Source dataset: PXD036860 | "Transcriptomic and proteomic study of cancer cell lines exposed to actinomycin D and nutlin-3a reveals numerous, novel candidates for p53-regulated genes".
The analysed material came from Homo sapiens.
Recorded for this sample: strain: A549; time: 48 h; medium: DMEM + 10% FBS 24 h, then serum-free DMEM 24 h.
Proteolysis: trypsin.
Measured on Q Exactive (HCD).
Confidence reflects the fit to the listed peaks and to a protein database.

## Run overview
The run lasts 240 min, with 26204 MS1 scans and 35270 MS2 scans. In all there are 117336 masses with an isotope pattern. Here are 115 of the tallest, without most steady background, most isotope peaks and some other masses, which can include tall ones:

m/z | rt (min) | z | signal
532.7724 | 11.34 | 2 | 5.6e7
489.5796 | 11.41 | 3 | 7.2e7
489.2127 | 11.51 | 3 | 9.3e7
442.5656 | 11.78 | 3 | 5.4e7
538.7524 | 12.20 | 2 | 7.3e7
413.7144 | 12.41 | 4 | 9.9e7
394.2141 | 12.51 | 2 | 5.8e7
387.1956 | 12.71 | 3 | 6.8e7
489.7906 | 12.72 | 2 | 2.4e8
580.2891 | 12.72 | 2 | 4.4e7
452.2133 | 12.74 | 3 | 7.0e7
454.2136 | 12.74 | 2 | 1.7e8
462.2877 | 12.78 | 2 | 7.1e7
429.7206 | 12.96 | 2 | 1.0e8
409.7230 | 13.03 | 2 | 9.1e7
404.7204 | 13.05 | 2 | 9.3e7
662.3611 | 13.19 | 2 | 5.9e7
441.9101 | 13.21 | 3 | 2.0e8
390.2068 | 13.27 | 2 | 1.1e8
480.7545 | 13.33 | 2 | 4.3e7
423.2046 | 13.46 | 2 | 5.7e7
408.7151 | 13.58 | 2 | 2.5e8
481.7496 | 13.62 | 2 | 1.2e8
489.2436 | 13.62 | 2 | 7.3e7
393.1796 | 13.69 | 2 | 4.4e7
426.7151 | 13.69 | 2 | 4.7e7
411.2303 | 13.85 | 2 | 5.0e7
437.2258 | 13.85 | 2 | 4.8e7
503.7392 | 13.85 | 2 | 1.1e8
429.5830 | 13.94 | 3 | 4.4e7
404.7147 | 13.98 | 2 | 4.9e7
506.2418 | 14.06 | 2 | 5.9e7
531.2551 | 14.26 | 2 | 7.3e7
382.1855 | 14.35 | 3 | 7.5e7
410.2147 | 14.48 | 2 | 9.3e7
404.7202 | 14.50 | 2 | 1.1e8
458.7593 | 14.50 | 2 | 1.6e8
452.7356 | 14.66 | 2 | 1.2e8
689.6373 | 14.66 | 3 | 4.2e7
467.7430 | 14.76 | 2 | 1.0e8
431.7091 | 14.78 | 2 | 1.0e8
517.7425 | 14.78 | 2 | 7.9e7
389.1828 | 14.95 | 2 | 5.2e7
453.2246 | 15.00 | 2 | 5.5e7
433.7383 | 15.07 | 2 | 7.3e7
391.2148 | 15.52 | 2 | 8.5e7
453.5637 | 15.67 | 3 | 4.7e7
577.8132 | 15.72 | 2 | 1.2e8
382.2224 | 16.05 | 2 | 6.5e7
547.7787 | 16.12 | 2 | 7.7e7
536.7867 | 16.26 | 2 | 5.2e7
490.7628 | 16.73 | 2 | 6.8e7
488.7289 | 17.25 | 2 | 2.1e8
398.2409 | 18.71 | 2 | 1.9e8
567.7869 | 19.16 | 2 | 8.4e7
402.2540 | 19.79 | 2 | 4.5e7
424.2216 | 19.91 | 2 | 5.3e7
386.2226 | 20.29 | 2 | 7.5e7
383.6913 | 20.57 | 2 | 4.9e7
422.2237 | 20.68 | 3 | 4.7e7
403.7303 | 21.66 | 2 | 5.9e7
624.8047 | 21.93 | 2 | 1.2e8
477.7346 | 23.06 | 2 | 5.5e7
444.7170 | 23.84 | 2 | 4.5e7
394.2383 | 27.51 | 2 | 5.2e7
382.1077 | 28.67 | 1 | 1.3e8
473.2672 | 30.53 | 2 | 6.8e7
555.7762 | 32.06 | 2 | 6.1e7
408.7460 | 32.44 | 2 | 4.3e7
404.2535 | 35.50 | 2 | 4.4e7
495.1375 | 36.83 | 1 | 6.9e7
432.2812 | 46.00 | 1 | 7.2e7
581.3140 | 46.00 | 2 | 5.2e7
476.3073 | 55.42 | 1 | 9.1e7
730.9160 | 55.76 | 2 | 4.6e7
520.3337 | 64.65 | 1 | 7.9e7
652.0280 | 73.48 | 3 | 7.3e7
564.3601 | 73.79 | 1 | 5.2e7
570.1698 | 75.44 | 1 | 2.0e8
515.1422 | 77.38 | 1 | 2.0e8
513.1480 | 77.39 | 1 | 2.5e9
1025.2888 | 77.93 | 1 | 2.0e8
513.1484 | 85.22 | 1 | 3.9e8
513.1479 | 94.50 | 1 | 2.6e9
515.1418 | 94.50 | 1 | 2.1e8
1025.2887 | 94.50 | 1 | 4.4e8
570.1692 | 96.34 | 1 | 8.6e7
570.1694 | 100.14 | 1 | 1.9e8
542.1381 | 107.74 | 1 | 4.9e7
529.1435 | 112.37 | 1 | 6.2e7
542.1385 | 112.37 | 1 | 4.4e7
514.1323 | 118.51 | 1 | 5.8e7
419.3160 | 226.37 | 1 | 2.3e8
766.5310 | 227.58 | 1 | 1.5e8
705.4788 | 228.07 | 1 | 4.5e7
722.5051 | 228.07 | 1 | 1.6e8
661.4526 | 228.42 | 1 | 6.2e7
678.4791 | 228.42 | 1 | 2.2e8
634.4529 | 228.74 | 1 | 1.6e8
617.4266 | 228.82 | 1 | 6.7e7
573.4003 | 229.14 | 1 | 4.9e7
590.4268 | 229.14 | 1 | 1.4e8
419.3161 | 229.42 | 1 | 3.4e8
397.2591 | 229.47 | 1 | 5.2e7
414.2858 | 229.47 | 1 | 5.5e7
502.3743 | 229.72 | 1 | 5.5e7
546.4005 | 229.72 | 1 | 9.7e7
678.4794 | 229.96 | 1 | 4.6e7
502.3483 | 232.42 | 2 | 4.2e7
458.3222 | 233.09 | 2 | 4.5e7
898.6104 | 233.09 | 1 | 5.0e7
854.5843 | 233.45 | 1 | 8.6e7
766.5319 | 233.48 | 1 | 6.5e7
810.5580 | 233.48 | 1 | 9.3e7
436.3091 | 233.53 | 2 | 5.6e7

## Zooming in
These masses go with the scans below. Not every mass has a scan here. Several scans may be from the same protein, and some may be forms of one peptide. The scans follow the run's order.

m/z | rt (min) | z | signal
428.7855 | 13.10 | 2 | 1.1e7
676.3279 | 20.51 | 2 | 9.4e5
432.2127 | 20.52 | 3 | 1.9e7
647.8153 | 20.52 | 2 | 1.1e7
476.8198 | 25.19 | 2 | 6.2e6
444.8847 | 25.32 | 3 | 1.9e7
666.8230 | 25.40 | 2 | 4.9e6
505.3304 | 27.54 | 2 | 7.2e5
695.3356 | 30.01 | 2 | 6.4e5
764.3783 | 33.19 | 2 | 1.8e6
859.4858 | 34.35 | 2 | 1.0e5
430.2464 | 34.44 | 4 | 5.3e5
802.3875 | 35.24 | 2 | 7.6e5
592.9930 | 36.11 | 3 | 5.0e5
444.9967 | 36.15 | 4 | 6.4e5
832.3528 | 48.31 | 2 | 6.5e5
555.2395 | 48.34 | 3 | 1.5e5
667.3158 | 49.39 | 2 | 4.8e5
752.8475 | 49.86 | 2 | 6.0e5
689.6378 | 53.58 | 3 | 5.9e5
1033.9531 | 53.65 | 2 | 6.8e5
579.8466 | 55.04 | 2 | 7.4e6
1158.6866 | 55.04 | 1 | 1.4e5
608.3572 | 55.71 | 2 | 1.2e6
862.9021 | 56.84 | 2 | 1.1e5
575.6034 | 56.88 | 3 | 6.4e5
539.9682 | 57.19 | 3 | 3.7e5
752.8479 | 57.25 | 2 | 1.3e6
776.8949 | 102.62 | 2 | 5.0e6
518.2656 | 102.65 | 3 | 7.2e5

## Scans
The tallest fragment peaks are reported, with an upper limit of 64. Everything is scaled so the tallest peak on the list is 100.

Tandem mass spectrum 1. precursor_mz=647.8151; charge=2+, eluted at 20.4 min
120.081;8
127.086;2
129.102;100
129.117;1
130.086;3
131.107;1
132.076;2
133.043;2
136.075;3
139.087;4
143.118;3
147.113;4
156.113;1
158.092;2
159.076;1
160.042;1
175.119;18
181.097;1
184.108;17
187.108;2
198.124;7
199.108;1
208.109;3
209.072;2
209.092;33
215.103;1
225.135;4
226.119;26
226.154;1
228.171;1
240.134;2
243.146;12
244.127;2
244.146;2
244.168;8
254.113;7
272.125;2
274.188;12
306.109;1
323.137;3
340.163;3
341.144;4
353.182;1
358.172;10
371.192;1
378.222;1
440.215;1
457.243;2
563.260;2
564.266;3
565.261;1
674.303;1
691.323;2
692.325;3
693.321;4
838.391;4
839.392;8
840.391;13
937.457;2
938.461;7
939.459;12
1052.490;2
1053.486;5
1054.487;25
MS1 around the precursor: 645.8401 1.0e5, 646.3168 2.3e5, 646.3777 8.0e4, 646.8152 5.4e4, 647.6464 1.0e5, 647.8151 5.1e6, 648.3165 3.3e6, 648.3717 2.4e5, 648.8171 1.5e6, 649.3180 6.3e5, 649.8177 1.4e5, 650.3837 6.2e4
Candidate: NKDVFQC(+57.02)EVR
ID confidence: 99%
Protein: Glia-derived nexin (SERPINE2, P07093)
Fragment assignments: 120.081 is immonium F; 133.043 is immonium C(cam); 158.092 is y1-NH3; 175.119 is y1; 225.135 is b2-H2O; 226.119 is b2-NH3; 243.146 is b2; 274.188 is y2; 340.163 is b3-H2O; 341.144 is b3-NH3; 358.172 is b3; 440.215 is b4-NH3; 457.243 is b4; 563.260 is y4; 691.323 is y5; 838.391 is y6; 937.457 is y7; 1052.490 is y8

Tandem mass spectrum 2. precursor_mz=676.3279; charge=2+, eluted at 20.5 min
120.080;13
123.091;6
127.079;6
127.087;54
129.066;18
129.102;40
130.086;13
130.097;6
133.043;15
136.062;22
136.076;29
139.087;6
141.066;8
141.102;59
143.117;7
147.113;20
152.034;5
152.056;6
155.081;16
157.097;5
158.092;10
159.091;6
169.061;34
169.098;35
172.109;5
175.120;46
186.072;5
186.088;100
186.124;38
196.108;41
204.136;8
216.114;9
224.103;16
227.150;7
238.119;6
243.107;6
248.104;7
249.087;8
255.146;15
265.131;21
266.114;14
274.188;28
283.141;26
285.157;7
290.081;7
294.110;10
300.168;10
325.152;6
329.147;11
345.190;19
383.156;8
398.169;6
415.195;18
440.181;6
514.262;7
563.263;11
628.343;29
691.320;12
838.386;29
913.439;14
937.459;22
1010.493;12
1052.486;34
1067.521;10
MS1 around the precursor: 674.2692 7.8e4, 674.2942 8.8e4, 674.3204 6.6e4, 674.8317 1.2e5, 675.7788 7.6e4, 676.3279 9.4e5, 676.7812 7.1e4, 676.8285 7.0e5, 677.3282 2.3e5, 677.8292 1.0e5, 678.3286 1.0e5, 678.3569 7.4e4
Relative to scan 1, the neutral mass is about 57.03 Da heavier. The peaks in common include that scan's y1, y2, y4, y5, y6, y7 and y8. Shifted by that mass: scan 1's b2 to 300.168, b3 to 415.195, b4 to 514.262.
Candidate: (+57.02)-NKDVFQC(+57.02)EVR
ID confidence: 60%
Next best: NK(+57.02)DVFQC(+57.02)EVR - 10%
The fragments leave the site open.
Protein: Glia-derived nexin (SERPINE2, P07093), if the peptide is right
Fragment assignments (best match): 120.080 is immonium F; 133.043 is immonium C(cam); 158.092 is y1-NH3; 175.120 is y1; 274.188 is y2; 283.141 is b2-NH3; 300.168 is b2; 398.169 is b3-NH3; 415.195 is b3; 514.262 is b4; 563.263 is y4; 691.320 is y5; 838.386 is y6; 937.459 is y7; 1052.486 is y8

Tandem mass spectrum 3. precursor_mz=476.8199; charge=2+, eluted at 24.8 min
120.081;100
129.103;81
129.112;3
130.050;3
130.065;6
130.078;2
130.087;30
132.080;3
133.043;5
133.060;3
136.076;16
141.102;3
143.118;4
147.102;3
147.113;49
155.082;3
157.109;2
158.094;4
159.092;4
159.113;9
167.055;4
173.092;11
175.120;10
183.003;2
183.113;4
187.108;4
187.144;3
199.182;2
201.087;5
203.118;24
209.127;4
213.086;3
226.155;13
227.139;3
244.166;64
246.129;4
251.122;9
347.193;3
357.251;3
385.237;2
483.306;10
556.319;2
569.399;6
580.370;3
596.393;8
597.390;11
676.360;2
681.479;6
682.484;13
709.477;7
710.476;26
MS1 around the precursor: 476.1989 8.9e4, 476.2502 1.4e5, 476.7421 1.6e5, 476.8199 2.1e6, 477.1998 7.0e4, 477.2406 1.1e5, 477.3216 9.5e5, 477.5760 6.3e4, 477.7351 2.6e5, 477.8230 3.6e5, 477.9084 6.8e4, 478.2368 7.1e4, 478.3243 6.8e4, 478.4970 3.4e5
Candidate: RVQVILPK
ID confidence: 99%
Protein: Glia-derived nexin (SERPINE2, P07093)
Fragment assignments: 129.103 is y1-H2O; 129.112 is a1; 130.087 is y1-NH3; 147.113 is y1; 226.155 is y2-H2O; 227.139 is y2-NH3; 244.166 is y2; 357.251 is y3; 483.306 is b4; 569.399 is y5; 596.393 is b5; 681.479 is a6; 709.477 is b6

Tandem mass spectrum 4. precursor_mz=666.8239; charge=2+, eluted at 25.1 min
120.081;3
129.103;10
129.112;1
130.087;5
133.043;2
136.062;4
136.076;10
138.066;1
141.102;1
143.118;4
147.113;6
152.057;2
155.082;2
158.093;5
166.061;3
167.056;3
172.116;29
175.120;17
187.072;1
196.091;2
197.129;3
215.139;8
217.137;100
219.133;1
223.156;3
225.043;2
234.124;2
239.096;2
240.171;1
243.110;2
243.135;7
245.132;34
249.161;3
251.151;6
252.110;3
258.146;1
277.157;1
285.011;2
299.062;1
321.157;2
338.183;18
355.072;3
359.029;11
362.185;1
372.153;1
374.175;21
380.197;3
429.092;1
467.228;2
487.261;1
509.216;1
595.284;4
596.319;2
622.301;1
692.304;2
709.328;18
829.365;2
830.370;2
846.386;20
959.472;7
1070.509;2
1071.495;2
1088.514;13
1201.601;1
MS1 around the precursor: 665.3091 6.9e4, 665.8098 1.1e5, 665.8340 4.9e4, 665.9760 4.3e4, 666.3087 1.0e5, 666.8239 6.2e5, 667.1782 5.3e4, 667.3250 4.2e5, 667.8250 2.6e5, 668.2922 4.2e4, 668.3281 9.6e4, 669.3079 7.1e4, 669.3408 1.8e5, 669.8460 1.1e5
Candidate: MIELHNQEYR
ID confidence: 99%
Protein: Procathepsin L (CTSL, P07711)
Fragment assignments: 136.076 is immonium Y; 158.093 is y1-NH3; 175.120 is y1; 215.139 is int(IE-CO); 217.137 is a2; 223.156 is int(LH-CO); 243.110 is int(NQ); 243.135 is int(IE); 245.132 is b2; 251.151 is int(LH); 252.110 is int(HN); 321.157 is y2-NH3; 338.183 is y2; 362.185 is int(ELH-H2O); 372.153 is int(NQE); 374.175 is b3; 380.197 is int(ELH); 467.228 is y3; 487.261 is b4; 595.284 is y4; 692.304 is y5-NH3; 709.328 is y5; 829.365 is y6-NH3; 846.386 is y6; 959.472 is y7; 1070.509 is y8-H2O; 1071.495 is y8-NH3; 1088.514 is y8; 1201.601 is y9

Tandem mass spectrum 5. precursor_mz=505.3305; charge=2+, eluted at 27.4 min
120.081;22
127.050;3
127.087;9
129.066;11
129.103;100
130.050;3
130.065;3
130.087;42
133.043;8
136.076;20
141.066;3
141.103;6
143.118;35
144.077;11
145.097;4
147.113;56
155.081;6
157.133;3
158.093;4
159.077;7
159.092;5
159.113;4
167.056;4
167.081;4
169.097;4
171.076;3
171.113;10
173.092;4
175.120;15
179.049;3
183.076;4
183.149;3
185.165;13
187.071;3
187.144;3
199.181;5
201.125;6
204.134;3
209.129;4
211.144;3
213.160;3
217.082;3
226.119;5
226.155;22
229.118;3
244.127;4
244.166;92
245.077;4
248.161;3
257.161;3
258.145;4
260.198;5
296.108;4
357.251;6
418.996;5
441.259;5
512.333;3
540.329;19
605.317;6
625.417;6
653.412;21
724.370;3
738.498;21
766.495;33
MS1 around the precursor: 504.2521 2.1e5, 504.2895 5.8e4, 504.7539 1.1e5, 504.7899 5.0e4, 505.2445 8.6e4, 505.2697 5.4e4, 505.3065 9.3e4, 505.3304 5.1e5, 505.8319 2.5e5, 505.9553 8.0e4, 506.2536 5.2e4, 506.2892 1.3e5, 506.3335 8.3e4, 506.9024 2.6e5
Against scan 3, the neutral mass is about 57.02 Da heavier. The peaks in common include scan 3's y1, y2 and y3. Shifted by that mass: scan 3's b4 to 540.329, b5 to 653.412, b6 to 766.495.
Candidate: (+57.02)-RVQVILPK
ID confidence: 50%
Protein: Glia-derived nexin (SERPINE2, P07093), if the peptide is right
Fragment assignments: 129.103 is y1-H2O; 130.087 is y1-NH3; 147.113 is y1; 226.155 is y2-H2O; 244.166 is y2; 357.251 is y3; 441.259 is b3; 512.333 is a4; 540.329 is b4; 625.417 is a5; 653.412 is b5; 738.498 is a6; 766.495 is b6

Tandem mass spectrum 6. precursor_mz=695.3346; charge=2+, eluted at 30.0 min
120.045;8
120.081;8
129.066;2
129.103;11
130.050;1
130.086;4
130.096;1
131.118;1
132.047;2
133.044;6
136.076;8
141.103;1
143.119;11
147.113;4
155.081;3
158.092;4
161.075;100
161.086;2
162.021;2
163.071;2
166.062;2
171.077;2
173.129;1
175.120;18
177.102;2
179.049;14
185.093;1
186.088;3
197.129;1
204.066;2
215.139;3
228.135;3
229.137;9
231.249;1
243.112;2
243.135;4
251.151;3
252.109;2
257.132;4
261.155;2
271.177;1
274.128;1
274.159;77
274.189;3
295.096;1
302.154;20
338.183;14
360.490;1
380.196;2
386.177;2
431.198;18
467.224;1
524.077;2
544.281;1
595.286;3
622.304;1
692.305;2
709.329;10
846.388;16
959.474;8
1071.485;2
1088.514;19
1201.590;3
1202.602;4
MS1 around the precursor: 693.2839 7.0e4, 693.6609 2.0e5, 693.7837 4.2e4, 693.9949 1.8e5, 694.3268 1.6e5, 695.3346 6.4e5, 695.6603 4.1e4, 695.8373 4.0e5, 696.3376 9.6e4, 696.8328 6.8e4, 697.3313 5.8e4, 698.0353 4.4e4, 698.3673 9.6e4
Against scan 4, the neutral mass is about 57.02 Da heavier. The peaks in common include scan 4's y2, y3, y4, y5, y6, y7, y8 and y9. Moved by the same mass: that scan's b2 to 302.154, b3 to 431.198, b4 to 544.281.
Candidate: (+57.02)-MIELHNQEYR
ID confidence: 70%
Next best: M(+57.02)IELHNQEYR - 20%
The fragments leave the site open.
Protein: Procathepsin L (CTSL, P07711)
Fragment assignments (best match): 136.076 is immonium Y; 158.092 is y1-NH3; 161.075 is a1; 175.120 is y1; 215.139 is int(IE-CO); 243.112 is int(NQ); 243.135 is int(IE); 251.151 is int(LH); 252.109 is int(HN); 274.159 is a2; 302.154 is b2; 338.183 is y2; 380.196 is int(ELH); 431.198 is b3; 467.224 is y3; 544.281 is b4; 595.286 is y4; 692.305 is y5-NH3; 709.329 is y5; 846.388 is y6; 959.474 is y7; 1071.485 is y8-NH3; 1088.514 is y8; 1201.590 is y9; 1202.602 is y9 M+1

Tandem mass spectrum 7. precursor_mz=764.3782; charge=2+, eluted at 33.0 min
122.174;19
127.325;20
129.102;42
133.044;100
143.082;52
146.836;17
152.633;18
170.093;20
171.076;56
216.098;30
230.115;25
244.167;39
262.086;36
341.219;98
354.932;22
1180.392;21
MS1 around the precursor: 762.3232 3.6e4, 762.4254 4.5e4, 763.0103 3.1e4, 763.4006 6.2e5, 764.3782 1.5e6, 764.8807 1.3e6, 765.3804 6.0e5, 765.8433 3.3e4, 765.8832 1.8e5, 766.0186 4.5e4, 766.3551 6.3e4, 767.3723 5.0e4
Candidate: VLQDFFDANAYPK
ID confidence: 60%
Protein: Zinc finger homeobox protein 3 (ZFHX3, Q15911), if the peptide is right
Fragment assignments: 129.102 is y1-H2O; 244.167 is y2; 341.219 is b3

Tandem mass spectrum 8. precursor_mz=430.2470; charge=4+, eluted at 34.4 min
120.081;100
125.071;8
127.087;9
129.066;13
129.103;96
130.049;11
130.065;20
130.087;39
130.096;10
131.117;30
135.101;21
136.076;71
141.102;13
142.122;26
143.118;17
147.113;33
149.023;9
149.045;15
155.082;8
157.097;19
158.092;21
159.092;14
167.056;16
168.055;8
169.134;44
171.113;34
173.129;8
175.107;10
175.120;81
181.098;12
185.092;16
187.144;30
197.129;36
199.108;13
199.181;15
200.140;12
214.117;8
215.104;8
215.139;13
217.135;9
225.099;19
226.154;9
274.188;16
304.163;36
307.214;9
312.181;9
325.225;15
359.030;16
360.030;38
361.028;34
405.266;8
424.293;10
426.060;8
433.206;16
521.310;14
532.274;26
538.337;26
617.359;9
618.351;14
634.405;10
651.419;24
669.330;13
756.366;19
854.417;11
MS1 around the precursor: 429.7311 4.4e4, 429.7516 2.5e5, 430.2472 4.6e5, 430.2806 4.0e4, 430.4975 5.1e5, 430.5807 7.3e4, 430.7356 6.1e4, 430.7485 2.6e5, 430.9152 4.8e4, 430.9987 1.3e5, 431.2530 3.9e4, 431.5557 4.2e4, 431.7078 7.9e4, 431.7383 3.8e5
Candidate: KPVVNIITPSHVEER
ID confidence: 99%
Protein: Kynureninase (KYNU, Q16719)
Fragment assignments: 158.092 is y1-NH3; 175.120 is y1; 226.154 is b2; 304.163 is y2; 307.214 is b3-H2O; 325.225 is b3; 424.293 is b4; 433.206 is y3; 521.310 is b5-NH3; 532.274 is y4; 538.337 is b5; 651.419 is b6; 669.330 is y5; 756.366 is y6

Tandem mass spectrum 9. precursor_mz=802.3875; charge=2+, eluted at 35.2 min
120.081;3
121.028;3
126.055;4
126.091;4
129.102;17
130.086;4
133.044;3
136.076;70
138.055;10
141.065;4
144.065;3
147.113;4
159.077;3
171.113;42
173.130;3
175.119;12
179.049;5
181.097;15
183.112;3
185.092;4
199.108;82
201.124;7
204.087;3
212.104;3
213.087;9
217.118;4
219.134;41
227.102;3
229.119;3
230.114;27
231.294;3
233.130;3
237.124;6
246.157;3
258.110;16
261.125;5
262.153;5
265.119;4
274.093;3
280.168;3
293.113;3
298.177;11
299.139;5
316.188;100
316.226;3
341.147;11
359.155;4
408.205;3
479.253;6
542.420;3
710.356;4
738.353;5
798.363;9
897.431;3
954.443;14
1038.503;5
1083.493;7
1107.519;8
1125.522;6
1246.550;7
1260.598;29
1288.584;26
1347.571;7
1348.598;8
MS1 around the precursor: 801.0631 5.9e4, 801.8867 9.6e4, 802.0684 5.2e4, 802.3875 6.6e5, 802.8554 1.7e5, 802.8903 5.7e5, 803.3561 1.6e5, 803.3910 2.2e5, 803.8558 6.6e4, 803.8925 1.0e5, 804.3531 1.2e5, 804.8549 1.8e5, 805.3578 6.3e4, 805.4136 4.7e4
Candidate: RNHC(+57.02)GIASAASYPTV
ID confidence: 90%
Protein: Procathepsin L (CTSL, P07711)
Fragment assignments: 133.044 is immonium C(cam); 136.076 is immonium Y; 201.124 is y2-H2O; 212.104 is int(ASA-H2O); 219.134 is y2; 230.114 is int(ASA); 298.177 is y3-H2O; 316.188 is y3; 408.205 is b3; 479.253 is y4; 710.356 is a6; 738.353 is b6; 1038.503 is b10; 1107.519 is b11-H2O; 1125.522 is b11; 1260.598 is a12; 1288.584 is b12

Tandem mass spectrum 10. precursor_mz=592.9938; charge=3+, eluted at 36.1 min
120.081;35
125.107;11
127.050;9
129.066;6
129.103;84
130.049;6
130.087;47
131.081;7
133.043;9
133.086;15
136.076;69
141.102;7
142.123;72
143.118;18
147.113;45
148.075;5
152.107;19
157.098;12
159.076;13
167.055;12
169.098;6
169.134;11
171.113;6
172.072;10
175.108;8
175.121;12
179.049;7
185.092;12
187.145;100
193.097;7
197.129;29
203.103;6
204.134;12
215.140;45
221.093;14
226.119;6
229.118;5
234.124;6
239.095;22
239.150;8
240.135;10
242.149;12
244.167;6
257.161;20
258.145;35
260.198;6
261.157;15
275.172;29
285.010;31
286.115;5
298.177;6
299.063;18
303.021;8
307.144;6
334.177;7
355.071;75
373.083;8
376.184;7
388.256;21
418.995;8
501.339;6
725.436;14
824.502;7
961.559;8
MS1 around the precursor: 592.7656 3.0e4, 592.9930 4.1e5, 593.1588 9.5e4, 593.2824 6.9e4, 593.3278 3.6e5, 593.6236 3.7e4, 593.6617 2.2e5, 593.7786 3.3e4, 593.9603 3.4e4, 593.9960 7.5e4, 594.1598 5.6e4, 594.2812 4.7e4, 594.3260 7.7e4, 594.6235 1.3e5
Candidate: ITTGSENLHVSHILQK
ID confidence: 99%
Protein: Glia-derived nexin (SERPINE2, P07093)
Fragment assignments: 129.103 is y1-H2O; 130.087 is y1-NH3; 147.113 is y1; 187.145 is a2; 197.129 is b2-H2O; 215.140 is b2; 257.161 is y2-H2O; 258.145 is y2-NH3; 275.172 is y2; 298.177 is b3-H2O; 388.256 is y3; 501.339 is y4; 725.436 is y6; 824.502 is y7; 961.559 is y8

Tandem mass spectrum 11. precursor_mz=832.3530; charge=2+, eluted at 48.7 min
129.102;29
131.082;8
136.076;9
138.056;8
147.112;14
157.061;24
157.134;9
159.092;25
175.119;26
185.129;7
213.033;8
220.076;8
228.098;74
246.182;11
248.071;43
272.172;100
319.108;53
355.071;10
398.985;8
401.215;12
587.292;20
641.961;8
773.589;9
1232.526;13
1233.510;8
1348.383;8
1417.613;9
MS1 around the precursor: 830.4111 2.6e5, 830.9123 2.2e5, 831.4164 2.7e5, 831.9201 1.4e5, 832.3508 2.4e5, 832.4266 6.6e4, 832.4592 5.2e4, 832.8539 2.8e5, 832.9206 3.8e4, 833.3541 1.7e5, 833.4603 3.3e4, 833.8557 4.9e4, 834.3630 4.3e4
Candidate: SC(+57.02)ALDQNC(+57.02)QWEPR
ID confidence: 99%
Protein: Attractin (ATRN, O75882)
Fragment assignments: 157.134 is int(AL-CO); 159.092 is immonium W; 175.119 is y1; 185.129 is int(AL); 220.076 is a2; 248.071 is b2; 272.172 is y2; 319.108 is b3; 401.215 is y3; 587.292 is y4

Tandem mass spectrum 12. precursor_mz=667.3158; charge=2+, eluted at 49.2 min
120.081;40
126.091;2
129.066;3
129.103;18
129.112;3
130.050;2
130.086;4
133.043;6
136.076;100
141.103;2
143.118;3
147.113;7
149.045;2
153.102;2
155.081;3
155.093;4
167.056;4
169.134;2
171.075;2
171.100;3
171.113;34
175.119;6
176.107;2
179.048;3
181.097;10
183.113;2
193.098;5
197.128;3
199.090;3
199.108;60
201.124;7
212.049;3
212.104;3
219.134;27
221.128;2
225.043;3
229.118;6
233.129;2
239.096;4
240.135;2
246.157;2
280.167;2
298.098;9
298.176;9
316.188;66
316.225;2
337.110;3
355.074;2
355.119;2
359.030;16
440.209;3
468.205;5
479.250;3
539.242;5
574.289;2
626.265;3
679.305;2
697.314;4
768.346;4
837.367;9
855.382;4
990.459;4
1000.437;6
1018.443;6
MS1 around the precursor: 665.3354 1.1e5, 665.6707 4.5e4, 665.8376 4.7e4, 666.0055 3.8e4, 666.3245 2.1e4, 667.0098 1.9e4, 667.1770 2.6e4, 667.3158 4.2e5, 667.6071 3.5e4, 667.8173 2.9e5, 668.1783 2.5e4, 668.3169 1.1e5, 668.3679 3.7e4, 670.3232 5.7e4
Compared with scan 9, this peptide measures about 270.14 Da lighter. Shared peaks include that scan's y2, y3 and y4. Shifted by that mass: scan 9's b6 to 468.205 (b4 here), b10 to 768.346 (b8 here), b11 to 855.382 (b9 here), b12 to 1018.443 (b10 here).
Candidate: HC(+57.02)GIASAASYPTV
ID confidence: 99%
Protein: Procathepsin L (CTSL, P07711)
Fragment assignments: 133.043 is immonium C(cam); 136.076 is immonium Y; 143.118 is int(GI-CO); 171.113 is int(GI); 181.097 is int(PT-H2O); 199.108 is int(PT); 201.124 is y2-H2O; 219.134 is y2; 298.098 is b2; 298.176 is y3-H2O; 316.188 is y3; 337.110 is b3-H2O; 355.119 is b3; 440.209 is a4; 468.205 is b4; 479.250 is y4; 539.242 is b5; 626.265 is b6; 679.305 is b7-H2O; 697.314 is b7; 768.346 is b8; 837.367 is b9-H2O; 855.382 is b9; 1000.437 is b10-H2O; 1018.443 is b10

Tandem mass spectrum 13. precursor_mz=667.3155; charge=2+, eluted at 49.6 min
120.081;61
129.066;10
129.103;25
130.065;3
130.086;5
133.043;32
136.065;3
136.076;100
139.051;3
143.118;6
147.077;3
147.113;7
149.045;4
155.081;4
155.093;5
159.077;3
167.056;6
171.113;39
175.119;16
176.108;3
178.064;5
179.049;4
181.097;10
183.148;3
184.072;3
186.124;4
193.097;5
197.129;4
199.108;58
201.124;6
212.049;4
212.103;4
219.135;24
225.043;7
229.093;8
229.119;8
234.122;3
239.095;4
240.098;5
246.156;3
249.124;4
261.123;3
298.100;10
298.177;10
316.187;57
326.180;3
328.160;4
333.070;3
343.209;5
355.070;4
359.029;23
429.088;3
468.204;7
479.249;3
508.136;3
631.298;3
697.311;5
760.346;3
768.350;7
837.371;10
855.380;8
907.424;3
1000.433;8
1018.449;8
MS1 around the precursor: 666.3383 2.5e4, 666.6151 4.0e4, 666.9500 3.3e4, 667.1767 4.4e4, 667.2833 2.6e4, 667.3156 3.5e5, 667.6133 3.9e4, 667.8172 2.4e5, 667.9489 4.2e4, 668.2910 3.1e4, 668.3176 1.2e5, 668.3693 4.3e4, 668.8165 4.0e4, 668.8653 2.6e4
The same precursor as scan 12 and at about the same time. Shared peaks include scan 12's b4, b7, b8, b9, b10, y2, y3 and y4.
Candidate: HC(+57.02)GIASAASYPTV
ID confidence: 99%
Protein: Procathepsin L (CTSL, P07711)
Fragment assignments: 133.043 is immonium C(cam); 136.076 is immonium Y; 201.124 is y2-H2O; 219.135 is y2; 298.100 is b2; 298.177 is y3-H2O; 316.187 is y3; 468.204 is b4; 479.249 is y4; 697.311 is b7; 768.350 is b8; 837.371 is b9-H2O; 855.380 is b9; 1000.433 is b10-H2O; 1018.449 is b10

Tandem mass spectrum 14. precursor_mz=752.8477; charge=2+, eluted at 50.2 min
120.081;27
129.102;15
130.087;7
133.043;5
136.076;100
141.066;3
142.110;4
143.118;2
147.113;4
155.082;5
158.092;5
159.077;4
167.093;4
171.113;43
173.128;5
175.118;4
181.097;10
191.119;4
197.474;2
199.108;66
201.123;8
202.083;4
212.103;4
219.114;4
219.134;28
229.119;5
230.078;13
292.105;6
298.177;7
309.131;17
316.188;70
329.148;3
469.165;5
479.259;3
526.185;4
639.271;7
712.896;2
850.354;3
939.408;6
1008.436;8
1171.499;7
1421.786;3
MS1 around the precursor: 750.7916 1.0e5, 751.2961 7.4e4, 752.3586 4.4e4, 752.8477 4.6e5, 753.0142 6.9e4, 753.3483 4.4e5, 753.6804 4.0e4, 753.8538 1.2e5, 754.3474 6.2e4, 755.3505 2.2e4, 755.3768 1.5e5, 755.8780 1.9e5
Compared with scan 9, the neutral mass is about 99.08 Da lighter. Shared peaks include that scan's y2, y3 and y4. Moved by the same mass: scan 9's b3 to 309.131 (b2 here), b6 to 639.271 (b5 here), b10 to 939.408 (b9 here).
Candidate: (+57.02)-NHC(+57.02)GIASAASYPTV
ID confidence: 70%
Protein: Procathepsin L (CTSL, P07711), if the peptide is right
Fragment assignments: 133.043 is immonium C(cam); 136.076 is immonium Y; 141.066 is int(AS-H2O); 143.118 is int(GI-CO); 159.077 is int(AS); 171.113 is int(GI); 181.097 is int(PT-H2O); 199.108 is int(PT); 201.123 is y2-H2O; 219.134 is y2; 292.105 is b2-NH3; 298.177 is y3-H2O; 309.131 is b2; 316.188 is y3; 469.165 is b3; 479.259 is y4; 526.185 is b4; 639.271 is b5; 850.354 is b8-H2O; 939.408 is b9; 1008.436 is b10-H2O; 1171.499 is b11-H2O

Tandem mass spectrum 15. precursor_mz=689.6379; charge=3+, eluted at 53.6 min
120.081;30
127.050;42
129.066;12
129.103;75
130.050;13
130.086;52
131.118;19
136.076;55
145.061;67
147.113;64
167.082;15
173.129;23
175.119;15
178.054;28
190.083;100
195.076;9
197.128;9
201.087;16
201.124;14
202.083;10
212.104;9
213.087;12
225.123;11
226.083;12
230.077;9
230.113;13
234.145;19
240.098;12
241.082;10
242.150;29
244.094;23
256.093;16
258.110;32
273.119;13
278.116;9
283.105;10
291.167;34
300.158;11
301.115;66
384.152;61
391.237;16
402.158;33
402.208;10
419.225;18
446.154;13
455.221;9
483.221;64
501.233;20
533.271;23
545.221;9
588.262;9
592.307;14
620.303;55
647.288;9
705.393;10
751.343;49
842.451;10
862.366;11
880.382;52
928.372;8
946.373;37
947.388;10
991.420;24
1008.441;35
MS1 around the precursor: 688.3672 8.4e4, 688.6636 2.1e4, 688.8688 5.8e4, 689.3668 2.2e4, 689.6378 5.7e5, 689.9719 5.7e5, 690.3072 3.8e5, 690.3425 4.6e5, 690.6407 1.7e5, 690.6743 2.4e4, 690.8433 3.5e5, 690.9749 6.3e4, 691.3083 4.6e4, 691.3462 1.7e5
Candidate: GDQTVSDNELQEMSNQGSK
ID confidence: 99%
Protein: Clusterin (CLU, P10909)
Fragment assignments: 129.103 is y1-H2O; 130.086 is y1-NH3; 145.061 is a2; 147.113 is y1; 173.129 is int(TV-CO); 201.124 is int(TV); 202.083 is int(SN); 212.104 is int(QT-H2O); 230.077 is int(DN); 230.113 is int(QT); 234.145 is y2; 240.098 is int(QE-H2O); 242.150 is int(LQ); 244.094 is int(DQ); 258.110 is int(QE); 273.119 is a3; 283.105 is b3-H2O; 291.167 is y3; 301.115 is b3; 384.152 is b4-H2O; 402.158 is b4; 419.225 is y4; 446.154 is int(SDNE); 483.221 is b5-H2O; 501.233 is b5; 533.271 is y5; 588.262 is b6; 620.303 is y6; 751.343 is y7; 862.366 is y8-H2O; 880.382 is y8; 928.372 is b9-H2O; 946.373 is b9; 991.420 is y9-NH3; 1008.441 is y9

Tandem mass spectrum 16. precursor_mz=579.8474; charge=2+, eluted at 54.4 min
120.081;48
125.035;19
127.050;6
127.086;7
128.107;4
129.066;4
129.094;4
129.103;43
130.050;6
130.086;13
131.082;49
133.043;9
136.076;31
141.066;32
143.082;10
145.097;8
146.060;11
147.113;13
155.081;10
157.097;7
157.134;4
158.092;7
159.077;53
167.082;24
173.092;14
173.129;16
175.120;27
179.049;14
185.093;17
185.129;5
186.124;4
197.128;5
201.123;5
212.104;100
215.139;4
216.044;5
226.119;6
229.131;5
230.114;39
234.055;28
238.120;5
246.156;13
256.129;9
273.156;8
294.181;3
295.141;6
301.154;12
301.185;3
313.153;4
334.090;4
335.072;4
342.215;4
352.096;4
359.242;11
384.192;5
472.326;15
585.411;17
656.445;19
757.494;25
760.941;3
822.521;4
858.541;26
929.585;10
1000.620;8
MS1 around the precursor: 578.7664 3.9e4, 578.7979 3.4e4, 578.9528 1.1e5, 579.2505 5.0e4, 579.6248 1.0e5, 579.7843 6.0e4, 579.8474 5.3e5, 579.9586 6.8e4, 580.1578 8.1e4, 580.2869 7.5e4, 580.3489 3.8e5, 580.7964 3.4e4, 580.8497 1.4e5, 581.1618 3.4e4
Candidate: ASAATTAILIAR
ID confidence: 99%
Protein: Glia-derived nexin (SERPINE2, P07093)
Fragment assignments: 131.082 is a2; 141.066 is b2-H2O; 143.082 is int(AA); 145.097 is int(AT-CO); 155.081 is int(AT-H2O); 157.134 is int(AI-CO); 158.092 is y1-NH3; 159.077 is b2; 173.092 is int(AT); 175.120 is y1; 185.129 is int(AI); 212.104 is b3-H2O; 229.131 is y2-NH3; 230.114 is b3; 246.156 is y2; 273.156 is a4; 301.154 is b4; 342.215 is y3-NH3; 359.242 is y3; 384.192 is b5-H2O; 472.326 is y4; 585.411 is y5; 656.445 is y6; 757.494 is y7; 858.541 is y8; 929.585 is y9; 1000.620 is y10

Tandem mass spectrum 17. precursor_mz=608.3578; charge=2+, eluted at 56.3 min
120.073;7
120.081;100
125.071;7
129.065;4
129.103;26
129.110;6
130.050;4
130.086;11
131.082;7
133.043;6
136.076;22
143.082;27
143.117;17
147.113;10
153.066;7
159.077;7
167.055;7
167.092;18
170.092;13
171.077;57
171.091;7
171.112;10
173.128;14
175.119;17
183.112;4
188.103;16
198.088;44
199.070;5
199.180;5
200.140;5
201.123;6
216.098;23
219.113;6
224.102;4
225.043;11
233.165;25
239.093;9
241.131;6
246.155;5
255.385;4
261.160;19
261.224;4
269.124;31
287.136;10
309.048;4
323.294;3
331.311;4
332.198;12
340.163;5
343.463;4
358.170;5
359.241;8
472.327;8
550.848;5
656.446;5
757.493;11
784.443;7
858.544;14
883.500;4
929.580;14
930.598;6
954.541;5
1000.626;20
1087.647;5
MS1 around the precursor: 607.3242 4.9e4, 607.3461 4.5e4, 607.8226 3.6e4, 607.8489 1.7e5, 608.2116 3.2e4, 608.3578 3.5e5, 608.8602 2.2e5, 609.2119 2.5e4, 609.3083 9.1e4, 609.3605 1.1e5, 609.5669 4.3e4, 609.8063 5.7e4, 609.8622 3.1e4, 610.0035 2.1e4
Against scan 16, this peptide measures about 57.02 Da heavier. The peaks in common include scan 16's y2, y3, y4, y6, y7, y8, y9 and y10. Moved by the same mass: that scan's b2 to 216.098, b3 to 287.136, b4 to 358.170.
Candidate: (+57.02)-ASAATTAILIAR
ID confidence: 85%
Protein: Glia-derived nexin (SERPINE2, P07093)
Fragment assignments: 129.065 is b1; 175.119 is y1; 188.103 is a2; 198.088 is b2-H2O; 216.098 is b2; 246.155 is y2; 269.124 is b3-H2O; 287.136 is b3; 340.163 is b4-H2O; 358.170 is b4; 359.241 is y3; 472.327 is y4; 656.446 is y6; 757.493 is y7; 858.544 is y8; 929.580 is y9; 1000.626 is y10; 1087.647 is y11

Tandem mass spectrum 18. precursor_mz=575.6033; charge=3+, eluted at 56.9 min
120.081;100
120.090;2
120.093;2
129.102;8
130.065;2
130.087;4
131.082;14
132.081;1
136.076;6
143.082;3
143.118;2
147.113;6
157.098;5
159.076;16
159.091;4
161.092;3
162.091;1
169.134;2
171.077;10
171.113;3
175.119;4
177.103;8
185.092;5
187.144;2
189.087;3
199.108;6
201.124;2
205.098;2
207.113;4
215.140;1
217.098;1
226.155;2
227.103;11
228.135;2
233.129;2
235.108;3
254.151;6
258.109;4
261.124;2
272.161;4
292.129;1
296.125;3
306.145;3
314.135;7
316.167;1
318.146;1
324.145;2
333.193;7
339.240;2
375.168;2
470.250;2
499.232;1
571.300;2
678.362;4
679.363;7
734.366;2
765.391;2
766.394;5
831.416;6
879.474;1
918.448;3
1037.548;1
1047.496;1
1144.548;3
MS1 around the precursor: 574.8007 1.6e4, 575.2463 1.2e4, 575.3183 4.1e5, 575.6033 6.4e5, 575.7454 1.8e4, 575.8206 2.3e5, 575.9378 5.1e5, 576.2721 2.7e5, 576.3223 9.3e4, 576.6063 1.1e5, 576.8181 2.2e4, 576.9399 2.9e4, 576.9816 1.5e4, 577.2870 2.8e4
Candidate: TGFSTSPESPYTHWK
ID confidence: 99%
Protein: Protein arginine N-methyltransferase 1 (PRMT1, Q99873)
Fragment assignments: 120.081 is immonium F; 129.102 is y1-H2O; 130.087 is y1-NH3; 131.082 is a2; 136.076 is immonium Y; 147.113 is y1; 157.098 is int(SP-CO); 159.076 is b2; 159.091 is immonium W; 161.092 is int(ST-CO); 171.077 is int(ST-H2O); 177.103 is int(GF-CO); 185.092 is int(SP); 189.087 is int(ST); 199.108 is int(PE-CO); 205.098 is int(GF); 207.113 is int(FS-CO); 217.098 is int(FS-H2O); 227.103 is int(PE); 233.129 is int(PY-CO); 235.108 is int(FS); 261.124 is int(PY); 292.129 is int(GFS); 296.125 is int(SPE-H2O); 306.145 is b3; 314.135 is int(SPE); 316.167 is y2-NH3; 324.145 is int(HW); 333.193 is y2; 375.168 is b4-H2O; 470.250 is y3; 499.232 is int(PYTH); 571.300 is y4; 734.366 is y5; 831.416 is y6; 918.448 is y7; 1047.496 is y8; 1144.548 is y9

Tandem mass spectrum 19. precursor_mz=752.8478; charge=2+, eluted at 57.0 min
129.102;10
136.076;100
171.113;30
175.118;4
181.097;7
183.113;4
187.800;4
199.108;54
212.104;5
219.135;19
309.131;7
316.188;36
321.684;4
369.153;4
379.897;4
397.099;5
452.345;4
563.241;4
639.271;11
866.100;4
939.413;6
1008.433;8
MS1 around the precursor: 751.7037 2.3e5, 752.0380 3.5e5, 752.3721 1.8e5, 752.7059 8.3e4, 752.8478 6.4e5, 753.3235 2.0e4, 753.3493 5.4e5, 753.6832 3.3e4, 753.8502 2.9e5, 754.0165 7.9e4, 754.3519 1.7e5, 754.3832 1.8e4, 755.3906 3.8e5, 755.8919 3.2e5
Candidate: (+57.02)-NHC(+57.02)GIASAASYPTV
ID confidence: 35%
Protein: Procathepsin L (CTSL, P07711), if the peptide is right
Fragment assignments: 136.076 is immonium Y; 171.113 is int(GI); 181.097 is int(PT-H2O); 199.108 is int(PT); 219.135 is y2; 309.131 is b2; 316.188 is y3; 639.271 is b5; 939.413 is b9; 1008.433 is b10-H2O

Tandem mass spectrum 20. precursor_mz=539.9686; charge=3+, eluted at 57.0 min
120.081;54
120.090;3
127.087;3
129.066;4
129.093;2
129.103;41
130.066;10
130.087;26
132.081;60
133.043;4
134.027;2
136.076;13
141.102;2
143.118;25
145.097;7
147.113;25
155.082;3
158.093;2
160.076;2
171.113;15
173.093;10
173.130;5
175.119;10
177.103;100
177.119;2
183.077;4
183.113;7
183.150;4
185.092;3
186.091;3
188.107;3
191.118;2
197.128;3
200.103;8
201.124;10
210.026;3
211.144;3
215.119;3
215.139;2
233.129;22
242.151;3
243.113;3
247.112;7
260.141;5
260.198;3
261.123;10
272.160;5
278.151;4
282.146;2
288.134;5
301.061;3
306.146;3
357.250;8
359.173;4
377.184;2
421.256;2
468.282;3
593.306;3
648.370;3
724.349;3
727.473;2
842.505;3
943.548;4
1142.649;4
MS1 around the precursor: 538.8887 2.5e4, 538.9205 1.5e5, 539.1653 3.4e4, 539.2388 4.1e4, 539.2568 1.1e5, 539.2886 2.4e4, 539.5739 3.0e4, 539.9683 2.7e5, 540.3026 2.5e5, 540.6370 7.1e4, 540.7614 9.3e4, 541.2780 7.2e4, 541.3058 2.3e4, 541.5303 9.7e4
Candidate: (+57.02)-FTAVAQTDLKEPLK
ID confidence: 75%
Protein: Glia-derived nexin (SERPINE2, P07093), if the peptide is right
Fragment assignments: 120.081 is immonium F; 129.103 is y1-H2O; 130.087 is y1-NH3; 143.118 is int(AV-CO); 145.097 is int(TA-CO); 147.113 is y1; 155.082 is int(TA-H2O); 171.113 is int(AV); 173.093 is int(TA); 177.103 is a1; 183.150 is int(PL-CO); 200.103 is int(AQ); 211.144 is int(PL); 242.151 is int(AVA); 260.198 is y2; 272.160 is int(TAV); 278.151 is a2; 288.134 is b2-H2O; 306.146 is b2; 357.250 is y3; 359.173 is b3-H2O; 377.184 is b3; 468.282 is y4-H2O; 648.370 is y12-NH3^2; 727.473 is y6; 842.505 is y7; 943.548 is y8; 1142.649 is y10

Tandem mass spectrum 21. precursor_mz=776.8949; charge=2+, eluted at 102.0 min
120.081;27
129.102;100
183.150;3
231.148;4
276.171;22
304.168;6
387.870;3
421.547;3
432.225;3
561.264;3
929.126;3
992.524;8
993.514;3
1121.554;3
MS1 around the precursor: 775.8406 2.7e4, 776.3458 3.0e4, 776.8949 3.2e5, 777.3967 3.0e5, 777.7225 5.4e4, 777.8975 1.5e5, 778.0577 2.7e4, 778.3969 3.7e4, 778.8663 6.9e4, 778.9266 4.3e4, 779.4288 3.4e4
Candidate: (+57.02)-VFQEPLFYEAPR
ID confidence: 40%
Protein: Procathepsin L (CTSL, P07711), if the peptide is right
Fragment assignments: 120.081 is immonium F; 129.102 is a1; 276.171 is a2; 304.168 is b2; 432.225 is b3; 561.264 is b4; 992.524 is y8; 1121.554 is y9

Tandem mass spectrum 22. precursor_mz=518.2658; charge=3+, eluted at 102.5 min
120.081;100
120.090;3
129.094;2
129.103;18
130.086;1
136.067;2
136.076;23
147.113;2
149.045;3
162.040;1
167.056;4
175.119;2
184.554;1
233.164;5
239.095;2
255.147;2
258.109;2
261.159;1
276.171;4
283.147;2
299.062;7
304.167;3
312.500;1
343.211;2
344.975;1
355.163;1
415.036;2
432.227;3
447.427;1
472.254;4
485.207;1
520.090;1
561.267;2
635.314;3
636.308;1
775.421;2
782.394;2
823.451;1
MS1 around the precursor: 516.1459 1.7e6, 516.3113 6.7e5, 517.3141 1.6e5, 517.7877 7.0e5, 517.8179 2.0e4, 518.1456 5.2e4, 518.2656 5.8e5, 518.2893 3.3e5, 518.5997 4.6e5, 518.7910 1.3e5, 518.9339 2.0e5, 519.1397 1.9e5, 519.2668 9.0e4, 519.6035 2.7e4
Candidate: (+57.02)-VFQEPLFYEAPR
ID confidence: 70%
Protein: Procathepsin L (CTSL, P07711), if the peptide is right
Fragment assignments: 120.081 is immonium F; 129.103 is a1; 136.076 is immonium Y; 175.119 is y1; 233.164 is int(LF-CO); 255.147 is y2-NH3; 258.109 is int(QE); 261.159 is int(LF); 276.171 is a2; 304.167 is b2; 343.211 is y3; 355.163 is int(QEP); 432.227 is b3; 472.254 is y4; 561.267 is b4; 635.314 is y5; 782.394 is y6

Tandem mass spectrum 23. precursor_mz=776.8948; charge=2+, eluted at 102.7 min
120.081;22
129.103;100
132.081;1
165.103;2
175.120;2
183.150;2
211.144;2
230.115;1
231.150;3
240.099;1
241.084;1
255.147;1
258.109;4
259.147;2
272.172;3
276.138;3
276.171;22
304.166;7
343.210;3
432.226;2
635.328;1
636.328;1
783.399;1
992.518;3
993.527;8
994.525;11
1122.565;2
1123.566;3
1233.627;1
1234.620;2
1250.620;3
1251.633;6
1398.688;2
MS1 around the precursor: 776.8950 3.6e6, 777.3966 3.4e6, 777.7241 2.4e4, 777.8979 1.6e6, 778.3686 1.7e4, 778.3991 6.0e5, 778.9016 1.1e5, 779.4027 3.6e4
Candidate: (+57.02)-VFQEPLFYEAPR
ID confidence: 75%
Protein: Procathepsin L (CTSL, P07711), if the peptide is right
Fragment assignments: 120.081 is immonium F; 129.103 is a1; 175.120 is y1; 183.150 is int(PL-CO); 211.144 is int(PL); 230.115 is int(QE-CO); 240.099 is int(QE-H2O); 255.147 is y2-NH3; 258.109 is int(QE); 272.172 is y2; 276.171 is a2; 304.166 is b2; 343.210 is y3; 432.226 is b3; 992.518 is y8

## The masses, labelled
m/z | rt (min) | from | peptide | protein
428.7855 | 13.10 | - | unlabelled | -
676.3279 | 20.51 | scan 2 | (+57.02)-NKDVFQC(+57.02)EVR (uncertain) | SERPINE2, if the peptide is right
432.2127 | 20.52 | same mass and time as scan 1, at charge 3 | NKDVFQC(+57.02)EVR | SERPINE2
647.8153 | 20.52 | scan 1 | NKDVFQC(+57.02)EVR | SERPINE2
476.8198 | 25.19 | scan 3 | RVQVILPK | SERPINE2
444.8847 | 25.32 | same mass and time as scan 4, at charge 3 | MIELHNQEYR | CTSL
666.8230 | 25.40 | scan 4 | MIELHNQEYR | CTSL
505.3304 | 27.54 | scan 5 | (+57.02)-RVQVILPK (uncertain) | SERPINE2, if the peptide is right
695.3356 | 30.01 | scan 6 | (+57.02)-MIELHNQEYR (site uncertain) | CTSL
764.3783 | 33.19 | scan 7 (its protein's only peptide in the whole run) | VLQDFFDANAYPK (uncertain) | ZFHX3, if the peptide is right (rests on one peptide)
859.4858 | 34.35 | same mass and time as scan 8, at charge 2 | KPVVNIITPSHVEER | KYNU
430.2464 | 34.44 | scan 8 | KPVVNIITPSHVEER | KYNU
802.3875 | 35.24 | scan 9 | RNHC(+57.02)GIASAASYPTV | CTSL
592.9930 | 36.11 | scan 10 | ITTGSENLHVSHILQK | SERPINE2
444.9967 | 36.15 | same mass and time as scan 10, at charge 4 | ITTGSENLHVSHILQK | SERPINE2
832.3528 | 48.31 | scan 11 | SC(+57.02)ALDQNC(+57.02)QWEPR | ATRN
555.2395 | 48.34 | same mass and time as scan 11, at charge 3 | SC(+57.02)ALDQNC(+57.02)QWEPR | ATRN
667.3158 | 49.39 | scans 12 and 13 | HC(+57.02)GIASAASYPTV | CTSL
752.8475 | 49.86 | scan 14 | (+57.02)-NHC(+57.02)GIASAASYPTV (uncertain) | CTSL, if the peptide is right
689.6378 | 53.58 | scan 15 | GDQTVSDNELQEMSNQGSK | CLU
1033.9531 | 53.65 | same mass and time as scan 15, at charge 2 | GDQTVSDNELQEMSNQGSK | CLU
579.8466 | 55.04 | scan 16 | ASAATTAILIAR | SERPINE2
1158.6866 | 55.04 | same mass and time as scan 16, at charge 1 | ASAATTAILIAR | SERPINE2
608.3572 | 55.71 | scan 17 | (+57.02)-ASAATTAILIAR | SERPINE2
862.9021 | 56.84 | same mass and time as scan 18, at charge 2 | TGFSTSPESPYTHWK | PRMT1
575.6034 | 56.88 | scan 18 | TGFSTSPESPYTHWK | PRMT1
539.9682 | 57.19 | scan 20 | (+57.02)-FTAVAQTDLKEPLK (uncertain) | SERPINE2, if the peptide is right
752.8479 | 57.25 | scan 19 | (+57.02)-NHC(+57.02)GIASAASYPTV (only a guess) | CTSL, if the peptide is right
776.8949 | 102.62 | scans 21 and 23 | (+57.02)-VFQEPLFYEAPR (uncertain) | CTSL, if the peptide is right
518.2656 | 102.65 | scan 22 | (+57.02)-VFQEPLFYEAPR (uncertain) | CTSL, if the peptide is right

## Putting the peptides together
- Scans 1, 3, 10, 16 and 17: 4 peptides of Glia-derived nexin (SERPINE2, P07093). These scans cover residues 130-139, 288-295, 327-342 and 354-365 of its 398 residues. Scans 2, 5 and 20 may belong here too.
- Scans 4, 6, 9, 12 and 13: 3 peptides of Procathepsin L (CTSL, P07711). These scans cover residues 58-67 and 319-333 of its 333 residues. Scans 14, 19, 21, 22 and 23 may belong here too.